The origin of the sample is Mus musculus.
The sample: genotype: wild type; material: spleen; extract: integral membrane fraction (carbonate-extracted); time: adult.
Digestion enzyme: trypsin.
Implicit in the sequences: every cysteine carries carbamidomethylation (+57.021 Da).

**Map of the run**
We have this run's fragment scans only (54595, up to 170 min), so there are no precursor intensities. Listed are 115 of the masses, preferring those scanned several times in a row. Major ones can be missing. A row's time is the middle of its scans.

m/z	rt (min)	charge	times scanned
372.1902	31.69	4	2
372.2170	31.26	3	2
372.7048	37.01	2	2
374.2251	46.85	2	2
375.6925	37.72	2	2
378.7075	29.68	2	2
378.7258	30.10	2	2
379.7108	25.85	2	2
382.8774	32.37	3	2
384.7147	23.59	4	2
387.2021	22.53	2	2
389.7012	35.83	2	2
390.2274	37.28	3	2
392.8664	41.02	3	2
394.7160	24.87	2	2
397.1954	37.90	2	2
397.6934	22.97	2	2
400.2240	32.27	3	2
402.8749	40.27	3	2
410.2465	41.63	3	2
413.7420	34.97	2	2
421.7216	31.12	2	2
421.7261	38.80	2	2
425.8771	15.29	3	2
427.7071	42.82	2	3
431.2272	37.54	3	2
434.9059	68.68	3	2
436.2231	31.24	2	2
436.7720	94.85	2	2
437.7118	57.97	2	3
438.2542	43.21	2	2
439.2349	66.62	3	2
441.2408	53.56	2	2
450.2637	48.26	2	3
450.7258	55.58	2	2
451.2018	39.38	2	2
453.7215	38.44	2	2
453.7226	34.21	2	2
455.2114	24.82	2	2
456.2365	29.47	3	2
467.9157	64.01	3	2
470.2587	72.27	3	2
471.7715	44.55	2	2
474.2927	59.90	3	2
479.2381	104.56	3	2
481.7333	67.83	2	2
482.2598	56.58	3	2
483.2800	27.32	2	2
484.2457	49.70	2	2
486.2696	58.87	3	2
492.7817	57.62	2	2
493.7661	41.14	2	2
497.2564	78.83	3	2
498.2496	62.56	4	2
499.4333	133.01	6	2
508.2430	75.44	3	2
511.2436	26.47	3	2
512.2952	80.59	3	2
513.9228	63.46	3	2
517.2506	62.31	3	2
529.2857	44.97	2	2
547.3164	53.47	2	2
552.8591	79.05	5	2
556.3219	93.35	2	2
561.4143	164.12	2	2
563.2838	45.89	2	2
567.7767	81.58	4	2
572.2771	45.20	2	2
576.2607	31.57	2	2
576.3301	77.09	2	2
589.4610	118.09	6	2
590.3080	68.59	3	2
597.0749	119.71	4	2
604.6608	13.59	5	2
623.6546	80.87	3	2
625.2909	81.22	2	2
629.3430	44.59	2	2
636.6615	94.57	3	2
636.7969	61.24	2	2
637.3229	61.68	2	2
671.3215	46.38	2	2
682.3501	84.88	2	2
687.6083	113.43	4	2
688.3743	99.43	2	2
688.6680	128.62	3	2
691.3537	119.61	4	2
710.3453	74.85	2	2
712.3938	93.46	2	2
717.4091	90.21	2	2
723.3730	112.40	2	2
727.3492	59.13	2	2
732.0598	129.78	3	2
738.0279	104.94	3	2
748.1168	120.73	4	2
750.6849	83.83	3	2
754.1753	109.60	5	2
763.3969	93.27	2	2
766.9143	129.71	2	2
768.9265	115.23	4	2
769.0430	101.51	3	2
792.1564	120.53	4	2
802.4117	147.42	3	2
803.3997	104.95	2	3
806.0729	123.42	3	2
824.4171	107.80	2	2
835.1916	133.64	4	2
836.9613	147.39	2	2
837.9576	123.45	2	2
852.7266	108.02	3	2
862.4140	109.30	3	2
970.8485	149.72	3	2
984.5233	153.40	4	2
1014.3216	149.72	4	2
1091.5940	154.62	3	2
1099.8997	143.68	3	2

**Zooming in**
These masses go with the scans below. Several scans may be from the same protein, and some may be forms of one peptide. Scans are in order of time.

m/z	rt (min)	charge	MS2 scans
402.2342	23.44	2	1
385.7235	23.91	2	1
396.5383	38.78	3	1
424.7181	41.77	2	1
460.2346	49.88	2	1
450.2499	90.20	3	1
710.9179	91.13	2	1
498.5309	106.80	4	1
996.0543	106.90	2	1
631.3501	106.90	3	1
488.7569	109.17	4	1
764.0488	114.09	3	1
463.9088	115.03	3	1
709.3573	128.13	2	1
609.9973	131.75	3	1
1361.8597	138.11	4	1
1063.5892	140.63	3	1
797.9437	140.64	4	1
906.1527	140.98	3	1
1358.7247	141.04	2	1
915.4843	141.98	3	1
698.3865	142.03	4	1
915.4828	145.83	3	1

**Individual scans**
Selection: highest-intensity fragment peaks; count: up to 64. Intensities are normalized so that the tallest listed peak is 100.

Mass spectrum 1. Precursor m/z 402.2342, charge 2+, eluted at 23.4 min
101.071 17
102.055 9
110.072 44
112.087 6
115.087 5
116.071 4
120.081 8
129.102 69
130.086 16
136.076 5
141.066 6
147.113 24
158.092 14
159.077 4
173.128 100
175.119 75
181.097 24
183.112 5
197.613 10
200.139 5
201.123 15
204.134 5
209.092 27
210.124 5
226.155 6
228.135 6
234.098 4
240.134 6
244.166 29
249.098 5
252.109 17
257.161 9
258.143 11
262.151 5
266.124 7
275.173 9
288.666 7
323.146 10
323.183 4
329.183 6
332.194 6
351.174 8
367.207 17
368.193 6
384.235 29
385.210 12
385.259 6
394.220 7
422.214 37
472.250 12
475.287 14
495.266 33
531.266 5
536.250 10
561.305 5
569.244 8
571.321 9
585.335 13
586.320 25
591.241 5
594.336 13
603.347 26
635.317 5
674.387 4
Putative IDs: {"TVQSLQK": "90%"}
Fragment ions: 173.128 (a2); 129.102 (y1-H2O); 603.347 (y5); 586.320 (y5-NH3); 147.113 (y1); 101.071 (imm(Q)); 130.086 (y1-NH3); 201.123 (b2); 475.287 (y4); 585.335 (y5-H2O); 258.143 (y2-NH3); 257.161 (y2-H2O); 275.173 (y2); 329.183 (b3); 183.112 (b2-H2O)

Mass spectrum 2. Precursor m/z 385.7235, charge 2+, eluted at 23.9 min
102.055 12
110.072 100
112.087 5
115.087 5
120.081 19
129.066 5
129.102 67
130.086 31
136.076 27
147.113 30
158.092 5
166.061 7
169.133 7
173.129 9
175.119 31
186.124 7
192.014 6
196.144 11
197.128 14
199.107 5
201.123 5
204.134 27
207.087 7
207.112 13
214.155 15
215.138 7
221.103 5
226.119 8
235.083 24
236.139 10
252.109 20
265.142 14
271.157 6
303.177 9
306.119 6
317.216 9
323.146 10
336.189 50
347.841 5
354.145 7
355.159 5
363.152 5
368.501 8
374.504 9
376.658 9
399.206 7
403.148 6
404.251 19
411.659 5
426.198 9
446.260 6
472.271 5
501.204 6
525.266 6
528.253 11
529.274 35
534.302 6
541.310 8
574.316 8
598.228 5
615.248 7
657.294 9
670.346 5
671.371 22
Putative IDs: {"VPQEAVK": "99%"}
Fragment ions: 129.102 (y1-H2O); 336.189 (y6(2+)); 130.086 (y1-NH3); 147.113 (y1); 671.371 (y6); 197.128 (b2); 102.055 (imm(E)); 317.216 (y3); 426.198 (int. PQEA); 574.316 (y5); 169.133 (a2); 525.266 (b5); 446.260 (y4); 355.159 (int. PQE)
Probable second peptide in the scan: NHAYEHSLGK, 3+, precursor 385.86. Ions: 204.134 (y2); 252.109 (b2); 323.146 (b3); 404.251 (y4); 541.310 (y5); 615.248 (b5)

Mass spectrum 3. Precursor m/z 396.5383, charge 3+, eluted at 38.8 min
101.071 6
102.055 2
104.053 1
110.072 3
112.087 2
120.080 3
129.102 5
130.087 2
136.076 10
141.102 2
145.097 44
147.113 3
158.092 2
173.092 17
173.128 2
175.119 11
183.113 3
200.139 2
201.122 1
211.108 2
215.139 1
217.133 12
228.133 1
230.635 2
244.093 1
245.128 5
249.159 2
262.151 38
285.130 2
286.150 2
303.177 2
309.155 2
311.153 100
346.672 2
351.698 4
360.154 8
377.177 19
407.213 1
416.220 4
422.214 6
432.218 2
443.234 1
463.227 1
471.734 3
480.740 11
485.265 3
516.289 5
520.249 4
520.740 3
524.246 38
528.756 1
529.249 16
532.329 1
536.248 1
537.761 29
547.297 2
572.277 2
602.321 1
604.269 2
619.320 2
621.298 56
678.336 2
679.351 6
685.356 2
Putative IDs: {"LNEELERER": "99%"}
Fragment ions: 537.761 (y8(2+)); 529.249 (y8-NH3(2+)); 480.740 (y7(2+)); 175.119 (y1); 351.698 (y5(2+)); 416.220 (y6(2+)); 471.734 (y7-H2O(2+)); 102.055 (imm(E)); 572.277 (y4-NH3); 685.356 (y5-NH3); 200.139 (a2); 230.635 (y3(2+)); 112.087 (imm(R-NH3)); 158.092 (y1-NH3); 286.150 (y2-H2O); 211.108 (b2-NH3); 528.756 (y8-H2O(2+)); 443.234 (y3-NH3); 407.213 (y6-H2O(2+)); 228.133 (b2)

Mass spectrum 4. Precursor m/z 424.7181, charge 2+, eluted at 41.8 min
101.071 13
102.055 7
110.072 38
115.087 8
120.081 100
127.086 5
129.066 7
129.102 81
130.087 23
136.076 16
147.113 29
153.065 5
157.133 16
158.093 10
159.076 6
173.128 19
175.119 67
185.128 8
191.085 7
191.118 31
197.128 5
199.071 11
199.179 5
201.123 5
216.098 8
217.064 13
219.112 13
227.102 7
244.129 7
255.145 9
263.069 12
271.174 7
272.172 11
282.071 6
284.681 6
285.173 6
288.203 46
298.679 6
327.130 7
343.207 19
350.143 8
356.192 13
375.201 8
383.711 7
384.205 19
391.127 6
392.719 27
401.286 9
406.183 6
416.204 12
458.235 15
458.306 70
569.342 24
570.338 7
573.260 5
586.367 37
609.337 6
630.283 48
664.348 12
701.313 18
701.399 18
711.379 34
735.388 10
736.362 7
Putative IDs: {"M(+15.99)DQGILR": "99%"}
Fragment ions: 458.306 (y4); 175.119 (y1); 288.203 (y2); 586.367 (y5); 392.719 (parent-CH4SO(2+)); 569.342 (y5-NH3); 701.399 (y6); 101.071 (imm(Q)); 263.069 (b2); 416.204 (parent-NH3(2+)); 199.071 (b2-CH4SO); 158.093 (y1-NH3); 401.286 (y3); 327.130 (b3-CH4SO); 271.174 (y2-NH3); 391.127 (b3); 285.173 (y5-NH3(2+))

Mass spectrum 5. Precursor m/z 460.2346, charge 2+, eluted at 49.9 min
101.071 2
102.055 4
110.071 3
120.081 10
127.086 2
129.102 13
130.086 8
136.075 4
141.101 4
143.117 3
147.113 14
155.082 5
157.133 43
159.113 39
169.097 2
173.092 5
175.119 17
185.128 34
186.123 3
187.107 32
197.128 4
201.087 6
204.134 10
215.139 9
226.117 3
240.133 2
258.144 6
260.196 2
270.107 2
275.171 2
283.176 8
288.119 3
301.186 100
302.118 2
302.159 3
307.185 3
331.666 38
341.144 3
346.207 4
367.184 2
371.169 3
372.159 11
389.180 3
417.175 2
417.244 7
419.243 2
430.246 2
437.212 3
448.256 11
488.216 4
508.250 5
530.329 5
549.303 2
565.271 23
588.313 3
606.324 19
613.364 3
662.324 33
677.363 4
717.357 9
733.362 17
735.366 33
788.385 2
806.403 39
Putative IDs: {"SVAPGAFDR": "99%"}
Fragment ions: 159.113 (a2); 331.666 (y6(2+)); 662.324 (y6); 187.107 (b2); 565.271 (y5); 733.362 (y7); 175.119 (y1); 120.081 (imm(F)); 258.144 (b3); 508.250 (y4); 488.216 (int. PGAFD); 437.212 (y3); 226.117 (int. APG); 367.184 (y7(2+)); 169.097 (b2-H2O); 240.133 (b3-H2O)

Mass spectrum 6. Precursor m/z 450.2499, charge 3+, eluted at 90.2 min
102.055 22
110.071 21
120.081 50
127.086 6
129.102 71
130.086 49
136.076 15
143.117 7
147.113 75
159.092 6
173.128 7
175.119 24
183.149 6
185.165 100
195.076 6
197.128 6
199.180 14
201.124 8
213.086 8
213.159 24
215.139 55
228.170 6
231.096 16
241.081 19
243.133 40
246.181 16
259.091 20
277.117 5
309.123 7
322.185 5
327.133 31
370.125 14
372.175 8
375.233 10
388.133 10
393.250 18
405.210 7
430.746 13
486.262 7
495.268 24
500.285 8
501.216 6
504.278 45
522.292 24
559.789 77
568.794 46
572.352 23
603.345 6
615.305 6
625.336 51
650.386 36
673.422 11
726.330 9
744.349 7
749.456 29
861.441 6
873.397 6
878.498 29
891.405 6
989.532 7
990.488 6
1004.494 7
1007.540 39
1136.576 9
Putative IDs: {"VLEEEVKEFVK": "99%"}
Fragment ions: 185.165 (a2); 559.789 (y9-H2O(2+)); 147.113 (y1); 129.102 (y1-H2O); 215.139 (int. LE-CO); 625.336 (y10(2+)); 120.081 (imm(F)); 130.086 (y1-NH3); 568.794 (y9(2+)); 504.278 (y8(2+)); 243.133 (int. LE); 1007.540 (y8); 650.386 (y5); 878.498 (y7); 749.456 (y6); 522.292 (y4); 495.268 (y8-H2O(2+)); 213.159 (b2); 102.055 (imm(E)); 259.091 (int. EE); 241.081 (int. EE-H2O); 393.250 (y3); 246.181 (y2); 231.096 (int. EE-CO); 370.125 (int. EEE-H2O); 430.746 (y7-H2O(2+)); 388.133 (int. EEE); 375.233 (y6(2+)); 1136.576 (y9); 372.175 (int. LEE); 405.210 (int. KEF); 989.532 (y8-H2O); 197.128 (y3(2+)); 228.170 (y2-H2O); 501.216 (int. LEEE); 277.117 (int. EF)

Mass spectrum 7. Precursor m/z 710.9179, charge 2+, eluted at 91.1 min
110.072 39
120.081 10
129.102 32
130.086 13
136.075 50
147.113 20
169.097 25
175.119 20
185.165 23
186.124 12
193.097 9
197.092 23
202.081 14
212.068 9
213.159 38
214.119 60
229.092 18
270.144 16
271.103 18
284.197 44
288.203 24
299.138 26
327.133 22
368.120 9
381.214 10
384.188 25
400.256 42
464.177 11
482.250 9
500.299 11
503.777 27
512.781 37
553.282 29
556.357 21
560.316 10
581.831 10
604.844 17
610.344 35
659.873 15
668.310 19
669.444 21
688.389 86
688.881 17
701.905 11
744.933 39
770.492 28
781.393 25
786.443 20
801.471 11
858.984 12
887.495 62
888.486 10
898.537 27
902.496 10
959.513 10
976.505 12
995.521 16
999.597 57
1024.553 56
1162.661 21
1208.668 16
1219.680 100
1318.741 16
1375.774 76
Putative IDs: {"VLALHTNALAELR": "99%"}
Fragment ions: 887.495 (y8); 1024.553 (y9); 284.197 (b3); 110.072 (imm(H)); 213.159 (b2); 512.781 (y9(2+)); 503.777 (y9-H2O(2+)); 288.203 (y2); 185.165 (a2); 786.443 (y7); 175.119 (y1); 604.844 (y11(2+)); 1208.668 (y11); 701.905 (parent-H2O(2+)); 560.316 (y10-H2O(2+))

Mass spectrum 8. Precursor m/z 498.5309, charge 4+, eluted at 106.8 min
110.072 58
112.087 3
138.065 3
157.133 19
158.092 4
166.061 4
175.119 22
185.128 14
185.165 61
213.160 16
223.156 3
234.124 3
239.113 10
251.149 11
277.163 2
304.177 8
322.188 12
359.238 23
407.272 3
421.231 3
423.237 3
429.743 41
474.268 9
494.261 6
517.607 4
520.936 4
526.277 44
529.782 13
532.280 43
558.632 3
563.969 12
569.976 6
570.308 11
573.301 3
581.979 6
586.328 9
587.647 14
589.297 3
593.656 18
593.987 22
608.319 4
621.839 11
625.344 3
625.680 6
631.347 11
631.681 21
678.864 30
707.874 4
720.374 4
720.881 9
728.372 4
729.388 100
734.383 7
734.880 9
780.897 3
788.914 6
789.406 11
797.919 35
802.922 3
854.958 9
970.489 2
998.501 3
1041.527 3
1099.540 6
Against scan 7, the neutral mass is about 570.27 Da heavier. The peaks in common include that scan's b2 and y1. Shifted by that mass, divided by the ion's charge: that scan's y9(2+) to 797.919 (y14(2+) here).
Putative IDs: {"VLALHTNALAELRDDALR": "99%"}
Fragment ions: 729.388 (y13(2+)); 185.165 (a2); 110.072 (imm(H)); 532.280 (y14(3+)); 429.743 (y7(2+)); 797.919 (y14(2+)); 678.864 (y12(2+)); 359.238 (y3); 593.987 (y16(3+) isotope); 175.119 (y1); 631.681 (y17(3+) isotope); 157.133 (int. LA-CO); 593.656 (y16(3+)); 213.160 (b2); 185.128 (int. LA); 529.782 (y9(2+)); 322.188 (int. ALH); 631.347 (y17(3+)); 570.308 (y15(3+) isotope); 621.839 (y11(2+)); 251.149 (int. LH); 789.406 (y14-NH3(2+)); 239.113 (int. HT); 720.881 (y13-NH3(2+)); 474.268 (y4); 586.328 (y10(2+)); 788.914 (y14-H2O(2+)); 494.261 (y8(2+)); 569.976 (y15(3+)); 158.092 (y1-NH3); 728.372 (y6-NH3); 589.297 (y5); 423.237 (int. ALHT); 1041.527 (y9-NH3); 421.231 (y7-NH3(2+)); 112.087 (imm(R-NH3)); 223.156 (int. LH-CO); 970.489 (y8-NH3)

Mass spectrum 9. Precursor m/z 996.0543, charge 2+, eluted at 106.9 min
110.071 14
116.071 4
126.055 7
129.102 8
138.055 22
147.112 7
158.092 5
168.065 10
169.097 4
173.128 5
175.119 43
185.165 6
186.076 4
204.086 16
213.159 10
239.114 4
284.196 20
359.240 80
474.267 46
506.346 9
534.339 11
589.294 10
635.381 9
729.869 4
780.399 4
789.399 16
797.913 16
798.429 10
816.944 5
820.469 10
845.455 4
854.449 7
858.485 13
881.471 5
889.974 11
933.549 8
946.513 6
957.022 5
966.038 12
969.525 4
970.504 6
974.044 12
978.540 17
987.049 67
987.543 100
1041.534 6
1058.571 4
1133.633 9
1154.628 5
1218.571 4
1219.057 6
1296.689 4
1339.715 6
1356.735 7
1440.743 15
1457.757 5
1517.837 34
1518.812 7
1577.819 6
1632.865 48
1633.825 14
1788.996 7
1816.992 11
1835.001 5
Same neutral mass as scan 8, in a different charge state and at about the same time. Recurring here: that scan's b2, y1, y3, y4, y5 and y14(2+).
Putative IDs: {"VLALHTNALAELRDDALR": "99%"}
Fragment ions: 987.543 (parent-NH3(2+)); 359.240 (y3); 987.049 (parent-H2O(2+)); 1632.865 (b15); 474.267 (y4); 175.119 (y1); 1517.837 (b14); 284.196 (b3); 797.913 (y14(2+)); 789.399 (y14-NH3(2+)); 1440.743 (y13-NH3); 110.071 (imm(H)); 858.485 (y7); 534.339 (b5); 889.974 (y16(2+)); 1816.992 (b17); 820.469 (b8); 589.294 (y5); 213.159 (b2); 1133.633 (b11); 506.346 (a5); 635.381 (b6); 933.549 (b9); 1356.735 (y12); 1788.996 (a17); 854.449 (y15(2+)); 1577.819 (y14-NH3); 1339.715 (y12-NH3); 1041.534 (y9-NH3); 185.165 (a2); 946.513 (y17(2+)); 970.504 (y8-NH3); 1457.757 (y13); 816.944 (b15(2+)); 158.092 (y1-NH3); 881.471 (y16-NH3(2+)); 1154.628 (y10-NH3); 1058.571 (y9); 969.525 (y8-H2O); 239.114 (int. HT); 845.455 (y15-H2O(2+))

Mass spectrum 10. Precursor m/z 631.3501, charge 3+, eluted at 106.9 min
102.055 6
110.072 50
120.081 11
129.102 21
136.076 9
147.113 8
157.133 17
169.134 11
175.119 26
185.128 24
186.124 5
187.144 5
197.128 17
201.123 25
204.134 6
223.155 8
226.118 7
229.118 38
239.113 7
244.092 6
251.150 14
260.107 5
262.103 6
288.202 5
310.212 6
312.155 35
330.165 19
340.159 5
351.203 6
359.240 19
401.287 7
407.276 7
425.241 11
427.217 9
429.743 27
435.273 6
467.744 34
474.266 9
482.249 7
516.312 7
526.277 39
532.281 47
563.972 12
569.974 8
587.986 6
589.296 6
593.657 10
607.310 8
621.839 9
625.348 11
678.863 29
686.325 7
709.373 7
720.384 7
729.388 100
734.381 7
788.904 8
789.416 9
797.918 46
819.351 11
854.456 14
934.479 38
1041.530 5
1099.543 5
Relative to scan 9, this peptide measures about 99.07 Da lighter. Recurring here: scan 9's y1, y3, y4, y5, y14(2+) and y15(2+). Moved by the same mass: scan 9's b3 to 185.128 (b2 here), b5 to 435.273 (b4 here).
Putative IDs: {"LALHTNALAELRDDALR": "99%"}
Fragment ions: 729.388 (y13(2+)); 110.072 (imm(H)); 532.281 (y14(3+)); 797.918 (y14(2+)); 678.863 (y12(2+)); 429.743 (y7(2+)); 175.119 (y1); 185.128 (b2); 359.240 (y3); 157.133 (a2); 251.150 (int. LH); 854.456 (y15(2+)); 625.348 (parent-H2O(3+)); 593.657 (y16(3+)); 621.839 (y11(2+)); 474.266 (y4); 788.904 (y14-H2O(2+)); 223.155 (int. LH-CO); 569.974 (y15(3+)); 720.384 (y13-H2O(2+)); 239.113 (int. HT); 407.276 (a4); 435.273 (b4); 102.055 (imm(E)); 589.296 (y5); 288.202 (y2); 1041.530 (y9-NH3)

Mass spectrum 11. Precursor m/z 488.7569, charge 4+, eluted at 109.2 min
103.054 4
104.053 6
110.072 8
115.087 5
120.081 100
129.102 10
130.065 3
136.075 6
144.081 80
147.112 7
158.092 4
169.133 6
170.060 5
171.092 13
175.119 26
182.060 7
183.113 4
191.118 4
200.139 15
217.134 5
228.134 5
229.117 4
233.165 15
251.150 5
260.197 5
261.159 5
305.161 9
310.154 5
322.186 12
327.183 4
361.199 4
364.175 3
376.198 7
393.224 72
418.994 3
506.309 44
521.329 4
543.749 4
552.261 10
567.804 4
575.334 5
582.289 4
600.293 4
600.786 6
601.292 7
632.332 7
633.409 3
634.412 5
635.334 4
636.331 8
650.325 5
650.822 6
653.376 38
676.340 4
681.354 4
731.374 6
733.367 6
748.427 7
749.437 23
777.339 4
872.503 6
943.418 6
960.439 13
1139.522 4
Putative IDs: not identified

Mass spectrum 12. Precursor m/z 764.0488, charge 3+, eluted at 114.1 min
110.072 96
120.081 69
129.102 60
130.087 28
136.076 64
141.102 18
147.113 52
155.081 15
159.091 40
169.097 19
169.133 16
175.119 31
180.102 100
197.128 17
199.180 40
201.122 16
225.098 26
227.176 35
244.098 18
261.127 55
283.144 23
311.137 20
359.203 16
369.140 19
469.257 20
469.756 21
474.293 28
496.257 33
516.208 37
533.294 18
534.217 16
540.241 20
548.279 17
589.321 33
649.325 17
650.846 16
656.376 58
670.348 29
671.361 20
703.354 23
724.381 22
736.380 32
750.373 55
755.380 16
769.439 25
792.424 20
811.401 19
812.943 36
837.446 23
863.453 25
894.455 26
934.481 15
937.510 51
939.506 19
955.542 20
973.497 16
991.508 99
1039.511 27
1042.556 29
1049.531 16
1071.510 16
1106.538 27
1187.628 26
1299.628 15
Putative IDs: {"LM(+15.99)LSDSHISAIDPGTFN(+0.98)DLVK": "98%"}
Fragment ions: 991.508 (y9); 110.072 (imm(H)); 120.081 (imm(F)); 129.102 (y1-H2O); 261.127 (b2); 147.113 (y1); 589.321 (y5); 496.257 (y9(2+)); 736.380 (y6); 130.087 (y1-NH3); 474.293 (y4); 1106.538 (y10); 894.455 (y8); 837.446 (y7); 197.128 (b2-CH4SO); 1071.510 (b10); 973.497 (y9-H2O); 1299.628 (b12)

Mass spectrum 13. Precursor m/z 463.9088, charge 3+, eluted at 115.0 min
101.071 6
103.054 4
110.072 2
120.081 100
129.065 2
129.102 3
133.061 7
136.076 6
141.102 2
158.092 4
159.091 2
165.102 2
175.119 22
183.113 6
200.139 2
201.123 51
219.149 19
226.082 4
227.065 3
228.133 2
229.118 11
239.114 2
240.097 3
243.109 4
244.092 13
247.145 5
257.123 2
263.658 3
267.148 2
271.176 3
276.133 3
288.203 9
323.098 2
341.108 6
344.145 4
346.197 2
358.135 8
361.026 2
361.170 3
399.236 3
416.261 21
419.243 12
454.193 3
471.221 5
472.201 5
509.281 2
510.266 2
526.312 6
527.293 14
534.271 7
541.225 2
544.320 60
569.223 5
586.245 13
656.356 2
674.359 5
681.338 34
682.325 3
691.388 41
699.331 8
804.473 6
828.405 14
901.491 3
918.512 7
Putative IDs: {"DLDQNLFQQLR": "99%"}
Fragment ions: 120.081 (imm(F)); 544.320 (y4); 201.123 (a2); 691.388 (y5); 175.119 (y1); 416.261 (y3); 527.293 (y4-NH3); 244.092 (int. DQ); 586.245 (b5); 229.118 (b2); 288.203 (y2); 358.135 (int. DQN); 699.331 (b6); 918.512 (y7); 526.312 (y4-H2O); 804.473 (y6); 101.071 (imm(Q)); 471.221 (int. LDQN); 472.201 (b4); 569.223 (b5-NH3); 674.359 (y5-NH3); 243.109 (int. QN); 158.092 (y1-NH3); 344.145 (b3); 399.236 (y3-NH3); 454.193 (b4-H2O); 901.491 (y7-NH3); 276.133 (int. FQ); 271.176 (y2-NH3); 257.123 (int. QQ); 200.139 (int. NL-CO); 346.197 (y5(2+)); 228.133 (int. NL)

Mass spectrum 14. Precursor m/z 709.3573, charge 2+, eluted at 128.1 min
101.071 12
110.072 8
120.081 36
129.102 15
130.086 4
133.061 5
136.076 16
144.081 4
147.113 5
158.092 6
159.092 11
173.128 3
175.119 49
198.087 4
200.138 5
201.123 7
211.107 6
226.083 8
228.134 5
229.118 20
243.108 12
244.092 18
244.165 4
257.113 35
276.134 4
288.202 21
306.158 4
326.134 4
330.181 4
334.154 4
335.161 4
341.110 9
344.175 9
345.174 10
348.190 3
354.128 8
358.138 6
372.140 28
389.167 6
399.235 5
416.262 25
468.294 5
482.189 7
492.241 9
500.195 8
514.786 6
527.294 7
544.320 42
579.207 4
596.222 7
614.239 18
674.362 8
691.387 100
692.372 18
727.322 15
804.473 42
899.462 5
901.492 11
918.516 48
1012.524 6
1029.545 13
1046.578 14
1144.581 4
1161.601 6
Against scan 13, this peptide measures about 28.00 Da heavier. The peaks in common include that scan's y1, y2, y3, y4, y5, y6 and y7. Shifted by that mass: that scan's b2 to 257.113, b3 to 372.140, b4 to 500.195, b5 to 614.239, b6 to 727.322.
Putative IDs: {"(+27.99)-DLDQNLFQQLR": "85%", "another sequence or form": "15%"}
Fragment ions: 691.387 (y5); 175.119 (y1); 918.516 (y7); 804.473 (y6); 544.320 (y4); 120.081 (imm(F)); 257.113 (b2); 372.140 (b3); 416.262 (y3); 288.202 (y2); 229.118 (a2); 614.239 (b5); 244.092 (int. DQ); 727.322 (b6); 1046.578 (y8); 1029.545 (y8-NH3); 243.108 (int. QN); 101.071 (imm(Q)); 901.492 (y7-NH3); 354.128 (b3-H2O); 674.362 (y5-NH3); 500.195 (b4); 527.294 (y4-NH3); 482.189 (b4-H2O); 358.138 (int. DQN); 158.092 (y1-NH3); 1161.601 (y9); 228.134 (int. NL); 200.138 (int. NL-CO); 399.235 (y3-NH3); 1144.581 (y9-NH3); 276.134 (int. FQ)

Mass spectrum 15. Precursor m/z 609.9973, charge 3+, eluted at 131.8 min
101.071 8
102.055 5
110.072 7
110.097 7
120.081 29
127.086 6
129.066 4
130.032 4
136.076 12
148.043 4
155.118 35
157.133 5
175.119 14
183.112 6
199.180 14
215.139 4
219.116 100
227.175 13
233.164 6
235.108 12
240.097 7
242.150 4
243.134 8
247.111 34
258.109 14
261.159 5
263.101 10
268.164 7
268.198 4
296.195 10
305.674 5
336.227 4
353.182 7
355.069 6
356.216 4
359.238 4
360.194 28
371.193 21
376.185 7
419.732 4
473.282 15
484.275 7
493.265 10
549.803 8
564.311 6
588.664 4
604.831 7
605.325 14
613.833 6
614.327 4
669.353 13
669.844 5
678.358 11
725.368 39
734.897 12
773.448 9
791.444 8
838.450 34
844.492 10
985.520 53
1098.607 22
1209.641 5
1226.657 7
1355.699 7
Putative IDs: {"M(+15.99)VLLEQLFLDHNALR": "99%"}
Fragment ions: 219.116 (a2); 985.520 (y8); 725.368 (y6); 838.450 (y7); 247.111 (b2); 120.081 (imm(F)); 360.194 (b3); 1098.607 (y9); 371.193 (int. LEQ); 473.282 (b4); 605.325 (y10-NH3(2+)); 175.119 (y1); 258.109 (int. EQ); 199.180 (int. LL-CO); 669.353 (b11-H2O(2+)); 227.175 (int. LL); 734.897 (y12(2+)); 678.358 (b11(2+)); 296.195 (b3-CH4SO); 493.265 (y8(2+)); 791.444 (y13(2+)); 243.134 (int. LE); 101.071 (imm(Q)); 549.803 (y9(2+)); 1226.657 (y10); 353.182 (int. LEQ-H2O); 240.097 (int. EQ-H2O); 484.275 (int. LLEQ); 110.072 (imm(H)); 376.185 (int. FLD); 1355.699 (b11); 604.831 (y10-H2O(2+)); 613.833 (y10(2+)); 233.164 (int. LF-CO); 183.112 (b2-CH4SO); 305.674 (y5(2+)); 261.159 (int. LF); 669.844 (b11-NH3(2+)); 102.055 (imm(E)); 1209.641 (y10-NH3); 419.732 (y7(2+)); 359.238 (y3); 242.150 (int. QL); 588.664 (parent-CH4SO(3+)); 356.216 (int. LLE); 215.139 (int. LE-CO)

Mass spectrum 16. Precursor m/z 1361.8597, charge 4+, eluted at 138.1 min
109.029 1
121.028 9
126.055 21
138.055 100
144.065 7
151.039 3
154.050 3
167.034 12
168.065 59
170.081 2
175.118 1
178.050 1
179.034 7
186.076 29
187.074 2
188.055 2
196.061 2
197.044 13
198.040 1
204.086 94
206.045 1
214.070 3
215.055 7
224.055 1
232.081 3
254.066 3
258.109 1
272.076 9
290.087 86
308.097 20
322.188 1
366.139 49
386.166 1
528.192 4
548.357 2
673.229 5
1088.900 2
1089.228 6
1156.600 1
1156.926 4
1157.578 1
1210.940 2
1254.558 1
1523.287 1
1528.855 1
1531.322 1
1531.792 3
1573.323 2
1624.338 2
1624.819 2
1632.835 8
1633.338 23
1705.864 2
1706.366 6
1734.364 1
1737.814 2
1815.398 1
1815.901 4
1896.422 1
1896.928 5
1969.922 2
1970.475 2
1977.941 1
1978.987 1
Putative IDs: {"DAAQCSGGSVAHIAELGLPTN(+2382.82)LTHILLFR": "90%"}
Fragment ions: 138.055 (ox HexNAc fragment); 204.086 (ox HexNAc); 290.087 (ox NeuGc-H2O); 168.065 (ox HexNAc-2H2O); 366.139 (ox HexHexNAc); 186.076 (ox HexNAc-H2O); 1633.338 (Y1(2+) isotope); 308.097 (ox NeuGc); 1632.835 (Y1(2+)); 144.065 (ox HexNAc fragment); 1706.366 (Y1+Fuc(2+) isotope); 1089.228 (Y1(3+) isotope); 673.229 (b7-NH3); 1156.926 (Y2(3+) isotope); 528.192 (ox Hex2HexNAc); 1815.901 (Y3(2+) isotope); 1088.900 (Y1(3+)); 187.074 (b2); 1705.864 (Y1+Fuc(2+)); 1737.814 (b18); 548.357 (y4); 258.109 (b3); 1254.558 (b13); 322.188 (y2); 1156.600 (Y2(3+)); 1734.364 (Y2(2+)); 1531.322 (Y0(2+)); 175.118 (y1); 1896.422 (Y4(2+)); 386.166 (b4); 1815.398 (Y3(2+))

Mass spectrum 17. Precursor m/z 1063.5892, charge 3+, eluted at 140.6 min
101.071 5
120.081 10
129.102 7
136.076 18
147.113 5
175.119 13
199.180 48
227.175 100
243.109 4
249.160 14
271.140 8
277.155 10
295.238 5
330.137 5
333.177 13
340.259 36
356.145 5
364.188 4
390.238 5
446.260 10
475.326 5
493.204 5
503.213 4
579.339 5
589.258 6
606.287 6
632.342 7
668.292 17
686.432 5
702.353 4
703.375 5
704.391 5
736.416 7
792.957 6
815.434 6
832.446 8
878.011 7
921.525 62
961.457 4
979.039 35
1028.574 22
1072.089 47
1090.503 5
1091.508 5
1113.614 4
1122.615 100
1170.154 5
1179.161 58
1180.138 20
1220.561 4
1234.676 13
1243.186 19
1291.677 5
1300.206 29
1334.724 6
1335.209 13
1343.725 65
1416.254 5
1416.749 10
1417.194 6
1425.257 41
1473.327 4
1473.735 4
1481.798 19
Putative IDs: {"LLLYSNQLTSVDSGLLSNLGALTELRLER": "99%"}
Fragment ions: 1122.615 (y21(2+)); 227.175 (b2); 1343.725 (y25(2+)); 921.525 (y17(2+)); 1179.161 (y22(2+)); 199.180 (a2); 1072.089 (y20(2+)); 1425.257 (y26(2+)); 340.259 (b3); 979.039 (y18(2+)); 1300.206 (y24(2+)); 1028.574 (y19(2+)); 1243.186 (y23(2+)); 1481.798 (y27(2+)); 136.076 (imm(Y)); 249.160 (int. LY-CO); 1335.209 (y25-NH3(2+)); 1234.676 (y23-NH3(2+)); 175.119 (y1); 277.155 (int. LY); 1416.749 (b13-H2O); 878.011 (y16(2+)); 736.416 (y13(2+)); 792.957 (y14(2+)); 815.434 (b7-NH3); 1334.724 (y25-H2O(2+)); 493.204 (int. YSNQ); 579.339 (y10(2+)); 101.071 (imm(Q)); 390.238 (int. LLY); 686.432 (y5); 704.391 (b6); 1416.254 (y26-H2O(2+)); 1170.154 (y22-H2O(2+)); 1113.614 (y21-H2O(2+)); 364.188 (int. LYS); 243.109 (int. NQ)
Probable second peptide in the scan: GVNLEESLEYLQFMENAEEEEAWLGEK, 3+, precursor 1062.82. Ions: 147.113 (y1); 271.140 (b3); 333.177 (y3); 446.260 (y4); 632.342 (y5); 703.375 (y6); 961.457 (y8); 1090.503 (y9)

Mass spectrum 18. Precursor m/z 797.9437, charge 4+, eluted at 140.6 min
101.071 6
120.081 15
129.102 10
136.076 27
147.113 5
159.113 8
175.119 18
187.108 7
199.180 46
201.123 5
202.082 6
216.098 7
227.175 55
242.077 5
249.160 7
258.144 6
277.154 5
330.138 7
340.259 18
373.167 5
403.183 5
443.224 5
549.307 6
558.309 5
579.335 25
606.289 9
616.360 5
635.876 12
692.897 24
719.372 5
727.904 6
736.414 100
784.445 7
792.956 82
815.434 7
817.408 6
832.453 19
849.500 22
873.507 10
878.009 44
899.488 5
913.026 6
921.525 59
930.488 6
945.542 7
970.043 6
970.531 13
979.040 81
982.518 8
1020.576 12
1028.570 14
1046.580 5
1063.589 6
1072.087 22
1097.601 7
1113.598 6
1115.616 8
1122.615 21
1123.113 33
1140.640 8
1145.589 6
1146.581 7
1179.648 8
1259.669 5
Same neutral mass as scan 17, at another charge and at about the same time. Shared peaks include that scan's y13(2+), y14(2+), y16(2+), y17(2+), y18(2+), y19(2+), y20(2+) and y21(2+).
Putative IDs: {"LLLYSNQLTSVDSGLLSNLGALTELRLER": "99%"}
Fragment ions: 736.414 (y13(2+)); 792.956 (y14(2+)); 979.040 (y18(2+)); 921.525 (y17(2+)); 227.175 (b2); 199.180 (a2); 878.009 (y16(2+)); 1123.113 (y21(2+) isotope); 136.076 (imm(Y)); 579.335 (y10(2+)); 692.897 (y12(2+)); 849.500 (y15(2+)); 1072.087 (y20(2+)); 1122.615 (y21(2+)); 832.453 (b7); 340.259 (b3); 175.119 (y1); 1028.570 (y19(2+)); 970.531 (y18-NH3(2+)); 635.876 (y11(2+)); 159.113 (int. SV-CO); 1140.640 (y10-NH3); 1115.616 (b10-H2O); 945.542 (b8); 249.160 (int. LY-CO); 815.434 (b7-NH3); 330.138 (int. SNQ); 187.108 (int. SV); 784.445 (y14-NH3(2+)); 727.904 (y13-NH3(2+)); 1113.598 (y21-H2O(2+)); 101.071 (imm(Q)); 1063.589 (parent(3+)); 202.082 (int. SN); 258.144 (int. SGL); 277.154 (int. LY); 443.224 (int. SNQL); 1046.580 (b9); 899.488 (y7-NH3); 403.183 (int. TSVD); 201.123 (int. LS)

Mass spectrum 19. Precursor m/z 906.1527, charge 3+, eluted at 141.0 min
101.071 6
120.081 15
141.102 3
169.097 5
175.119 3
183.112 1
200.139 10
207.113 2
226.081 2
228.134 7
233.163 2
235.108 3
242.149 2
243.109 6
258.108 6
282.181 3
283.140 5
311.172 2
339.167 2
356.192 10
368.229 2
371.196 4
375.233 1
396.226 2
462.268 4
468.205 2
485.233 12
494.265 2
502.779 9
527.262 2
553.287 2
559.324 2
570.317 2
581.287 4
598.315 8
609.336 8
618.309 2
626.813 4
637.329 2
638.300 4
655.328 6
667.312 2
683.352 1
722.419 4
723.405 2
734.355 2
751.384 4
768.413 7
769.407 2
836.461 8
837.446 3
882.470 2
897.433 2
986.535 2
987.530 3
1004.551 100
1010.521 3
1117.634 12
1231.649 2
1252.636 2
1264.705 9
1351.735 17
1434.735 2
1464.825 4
Putative IDs: {"NLQELGLNQNQLSFLPANLFSSLR": "99%"}
Fragment ions: 1004.551 (y9); 1351.735 (y12); 120.081 (imm(F)); 1117.634 (y10); 485.233 (b4); 200.139 (a2); 356.192 (b3); 502.779 (y9(2+)); 1264.705 (y11); 598.315 (b5); 836.461 (y7); 609.336 (y5); 228.134 (b2); 101.071 (imm(Q)); 243.109 (int. NQ); 258.108 (int. QE); 169.097 (int. PA); 283.140 (int. PAN); 1464.825 (y13); 462.268 (y4); 722.419 (y6); 581.287 (b5-NH3); 987.530 (y9-NH3); 1010.521 (b9); 175.119 (y1); 141.102 (int. PA-CO); 235.108 (int. SF); 282.181 (int. LPA); 339.167 (b3-NH3); 1252.636 (b11); 396.226 (int. LPAN); 468.205 (b4-NH3); 207.113 (int. SF-CO); 986.535 (y9-H2O); 559.324 (y10(2+)); 242.149 (int. LQ); 1434.735 (b13-H2O); 494.265 (y9-NH3(2+)); 637.329 (b6-H2O); 882.470 (b8); 375.233 (y3)

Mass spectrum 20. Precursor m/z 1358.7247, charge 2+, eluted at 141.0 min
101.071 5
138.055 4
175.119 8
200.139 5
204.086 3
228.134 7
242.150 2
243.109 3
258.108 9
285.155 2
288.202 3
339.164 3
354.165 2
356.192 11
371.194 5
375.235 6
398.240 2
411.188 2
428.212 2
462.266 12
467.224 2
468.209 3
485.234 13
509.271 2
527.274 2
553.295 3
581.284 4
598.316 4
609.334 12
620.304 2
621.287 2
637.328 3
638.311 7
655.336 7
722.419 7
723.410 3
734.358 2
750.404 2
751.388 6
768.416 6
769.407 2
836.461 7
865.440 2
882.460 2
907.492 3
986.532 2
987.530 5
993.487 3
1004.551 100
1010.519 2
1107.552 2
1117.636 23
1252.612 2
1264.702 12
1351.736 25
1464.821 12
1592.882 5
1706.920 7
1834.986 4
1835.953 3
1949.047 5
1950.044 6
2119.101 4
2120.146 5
Same neutral mass as scan 19, at another charge and at about the same time. Recurring here: scan 19's y5, y6, y7, y9, y10, y11, y12 and y13.
Putative IDs: {"NLQELGLNQNQLSFLPANLFSSLR": "99%"}
Fragment ions: 1004.551 (y9); 1351.736 (y12); 1117.636 (y10); 485.234 (b4); 1264.702 (y11); 1464.821 (y13); 462.266 (y4); 609.334 (y5); 356.192 (b3); 258.108 (int. QE); 175.119 (y1); 655.336 (b6); 1706.920 (y15); 228.134 (b2); 722.419 (y6); 836.461 (y7); 638.311 (b6-NH3); 375.235 (y3); 768.416 (b7); 200.139 (a2); 101.071 (imm(Q)); 371.194 (int. LQE); 1592.882 (y14); 987.530 (y9-NH3); 598.316 (b5); 1834.986 (y16); 907.492 (y8); 339.164 (b3-NH3); 288.202 (y2); 468.209 (b4-NH3); 637.328 (b6-H2O); 993.487 (b9-NH3); 243.109 (int. NQ); 242.150 (int. LQ); 1010.519 (b9); 882.460 (b8); 285.155 (int. GLN); 1252.612 (b11); 986.532 (y9-H2O); 865.440 (b8-NH3); 750.404 (b7-H2O); 467.224 (b4-H2O); 428.212 (int. QELG); 398.240 (int. LGLN); 1107.552 (b10-NH3)

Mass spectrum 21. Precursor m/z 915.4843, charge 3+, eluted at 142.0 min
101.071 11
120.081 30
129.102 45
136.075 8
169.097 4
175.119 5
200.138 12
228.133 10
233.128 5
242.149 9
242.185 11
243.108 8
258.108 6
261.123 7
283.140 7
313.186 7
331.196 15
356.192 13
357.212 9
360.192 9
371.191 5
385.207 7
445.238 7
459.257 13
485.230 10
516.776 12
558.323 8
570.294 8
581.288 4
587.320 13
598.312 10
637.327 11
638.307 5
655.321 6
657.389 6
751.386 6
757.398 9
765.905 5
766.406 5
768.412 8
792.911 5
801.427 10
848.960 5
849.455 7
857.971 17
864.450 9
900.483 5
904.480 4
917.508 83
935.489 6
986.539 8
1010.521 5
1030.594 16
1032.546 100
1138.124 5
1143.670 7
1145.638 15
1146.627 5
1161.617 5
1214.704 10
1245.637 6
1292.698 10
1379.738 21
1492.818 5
Putative IDs: {"NLQELGLNQNQLSFLPANLFS(+27.99)SLR": "40%", "NLQELGLNQNQLSFLPANLFSS(+27.99)LR": "40%", "another sequence or form": "20%"}
The site of the modification is ambiguous.
Fragment ions, taking the likeliest candidate: 1032.546 (y9); 120.081 (imm(F)); 1379.738 (y12); 1145.638 (y10); 356.192 (b3); 200.138 (a2); 516.776 (y9(2+)); 637.327 (y5); 101.071 (imm(Q)); 228.133 (b2); 1292.698 (y11); 598.312 (b5); 485.230 (b4); 864.450 (y7); 242.149 (int. LQ); 768.412 (b7); 243.108 (int. NQ); 283.140 (int. PAN); 258.108 (int. QE); 935.489 (y8); 751.386 (b7-NH3); 1492.818 (y13); 638.307 (b6-NH3); 371.191 (int. LQE); 175.119 (y1); 1010.521 (b9); 581.288 (b5-NH3); 169.097 (int. PA)

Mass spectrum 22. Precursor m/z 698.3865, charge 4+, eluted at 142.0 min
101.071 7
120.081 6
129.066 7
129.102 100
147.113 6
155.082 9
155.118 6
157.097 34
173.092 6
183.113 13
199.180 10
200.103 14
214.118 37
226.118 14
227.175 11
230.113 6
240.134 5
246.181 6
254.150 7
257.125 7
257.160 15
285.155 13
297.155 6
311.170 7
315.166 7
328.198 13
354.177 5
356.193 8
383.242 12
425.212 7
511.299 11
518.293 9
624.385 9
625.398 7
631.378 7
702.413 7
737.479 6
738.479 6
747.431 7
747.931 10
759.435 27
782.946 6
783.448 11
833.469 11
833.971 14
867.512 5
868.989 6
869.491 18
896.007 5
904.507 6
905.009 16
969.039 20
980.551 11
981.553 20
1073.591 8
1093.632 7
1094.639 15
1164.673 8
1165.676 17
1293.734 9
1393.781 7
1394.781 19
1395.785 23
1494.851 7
Putative IDs: {"LLLYSNQLTSVDSGLLSNLGALTELR": "60%", "another sequence or form": "40%"}
Fragment ions: 759.435 (y7); 227.175 (b2); 199.180 (a2); 518.293 (y4); 1073.591 (y10); 101.071 (imm(Q)); 631.378 (y5); 702.413 (y6)

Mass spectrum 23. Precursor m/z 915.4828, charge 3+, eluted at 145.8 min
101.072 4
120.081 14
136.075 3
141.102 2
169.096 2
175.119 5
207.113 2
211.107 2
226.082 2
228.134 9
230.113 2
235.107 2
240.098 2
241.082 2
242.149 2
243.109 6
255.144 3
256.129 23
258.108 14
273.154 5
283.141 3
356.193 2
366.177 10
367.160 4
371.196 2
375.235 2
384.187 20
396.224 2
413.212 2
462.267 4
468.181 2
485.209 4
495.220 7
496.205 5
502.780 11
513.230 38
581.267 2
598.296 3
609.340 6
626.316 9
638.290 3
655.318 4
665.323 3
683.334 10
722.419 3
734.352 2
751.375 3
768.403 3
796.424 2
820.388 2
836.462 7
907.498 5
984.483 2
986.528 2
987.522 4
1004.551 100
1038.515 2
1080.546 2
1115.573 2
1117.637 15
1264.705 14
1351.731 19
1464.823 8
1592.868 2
Relative to scan 19, the neutral mass is about 27.99 Da heavier. The peaks in common include that scan's y6, y7, y9, y9(2+), y10, y11, y12 and y13. Moved by the same mass: scan 19's b2 to 256.129, b3 to 384.187, b4 to 513.230, b5 to 626.316, b9 to 1038.515.
Putative IDs: {"(+27.99)-NLQELGLNQNQLSFLPANLFSSLR": "85%", "another sequence or form": "15%"}
Fragment ions: 1004.551 (y9); 513.230 (b4); 256.129 (b2); 384.187 (b3); 1351.731 (y12); 1117.637 (y10); 258.108 (int. QE); 1264.705 (y11); 120.081 (imm(F)); 502.780 (y9(2+)); 683.334 (b6); 366.177 (b3-H2O); 228.134 (a2); 626.316 (b5); 1464.823 (y13); 495.220 (b4-H2O); 836.462 (y7); 243.109 (int. NQ); 609.340 (y5); 907.498 (y8); 496.205 (b4-NH3); 175.119 (y1); 462.267 (y4); 987.522 (y9-NH3); 367.160 (b3-NH3); 101.072 (imm(Q)); 485.209 (int. NQNQ); 283.141 (int. PAN); 722.419 (y6); 665.323 (b6-H2O); 242.149 (int. LQ); 375.235 (y3); 396.224 (int. LPAN); 356.193 (a3); 796.424 (b7); 240.098 (int. QE-H2O); 235.107 (int. SF); 141.102 (int. PA-CO); 169.096 (int. PA); 1592.868 (y14); 413.212 (int. GLNQ); 230.113 (int. QE-CO); 207.113 (int. SF-CO); 1038.515 (b9)

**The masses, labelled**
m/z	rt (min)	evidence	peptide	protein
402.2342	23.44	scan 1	TVQSLQK	Arhgap25
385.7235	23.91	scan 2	VPQEAVK	Tdrkh
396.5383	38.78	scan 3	LNEELERER	Arhgap25
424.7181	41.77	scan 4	M(+15.99)DQGILR	Gp5
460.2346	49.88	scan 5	SVAPGAFDR	Gp5
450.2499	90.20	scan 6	VLEEEVKEFVK	Arhgap25
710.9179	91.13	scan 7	VLALHTNALAELR	a variant or close relative of Gp5
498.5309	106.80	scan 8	VLALHTNALAELRDDALR	a variant or close relative of Gp5
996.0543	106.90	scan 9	VLALHTNALAELRDDALR	a variant or close relative of Gp5
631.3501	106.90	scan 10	LALHTNALAELRDDALR	a variant or close relative of Gp5
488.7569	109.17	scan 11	no label	-
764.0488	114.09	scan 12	LM(+15.99)LSDSHISAIDPGTFN(+0.98)DLVK	a variant or close relative of Gp5
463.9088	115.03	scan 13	DLDQNLFQQLR	Gp5
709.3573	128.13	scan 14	(+27.99)-DLDQNLFQQLR	Gp5
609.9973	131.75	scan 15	M(+15.99)VLLEQLFLDHNALR	Gp5
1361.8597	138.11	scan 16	DAAQCSGGSVAHIAELGLPTN(+2382.82)LTHILLFR	Gp5
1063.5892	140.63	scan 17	LLLYSNQLTSVDSGLLSNLGALTELRLER	Gp5
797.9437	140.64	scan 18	LLLYSNQLTSVDSGLLSNLGALTELRLER	Gp5
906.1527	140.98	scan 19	NLQELGLNQNQLSFLPANLFSSLR	Gp5
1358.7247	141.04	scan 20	NLQELGLNQNQLSFLPANLFSSLR	Gp5
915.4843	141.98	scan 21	NLQELGLNQNQLSFLPANLFS(+27.99)SLR (site uncertain)	Gp5
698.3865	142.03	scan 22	LLLYSNQLTSVDSGLLSNLGALTELR (uncertain)	Gp5, if the peptide is right
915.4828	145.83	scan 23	(+27.99)-NLQELGLNQNQLSFLPANLFSSLR	Gp5

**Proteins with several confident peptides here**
- Scans 1, 3 and 6: 3 peptides of Rho GTPase-activating protein 25 (Arhgap25, Q8BYW1). These scans cover residues 557-563, 593-601 and 627-637 of its 648 residues.
- Scans 4, 5, 7, 8, 9, 10, 12, 13, 14, 15, 16, 17, 18, 19, 20, 21 and 23: 11 peptides of Platelet glycoprotein V (Gp5, O08742) or of its close relatives. Scan 22 may belong here too.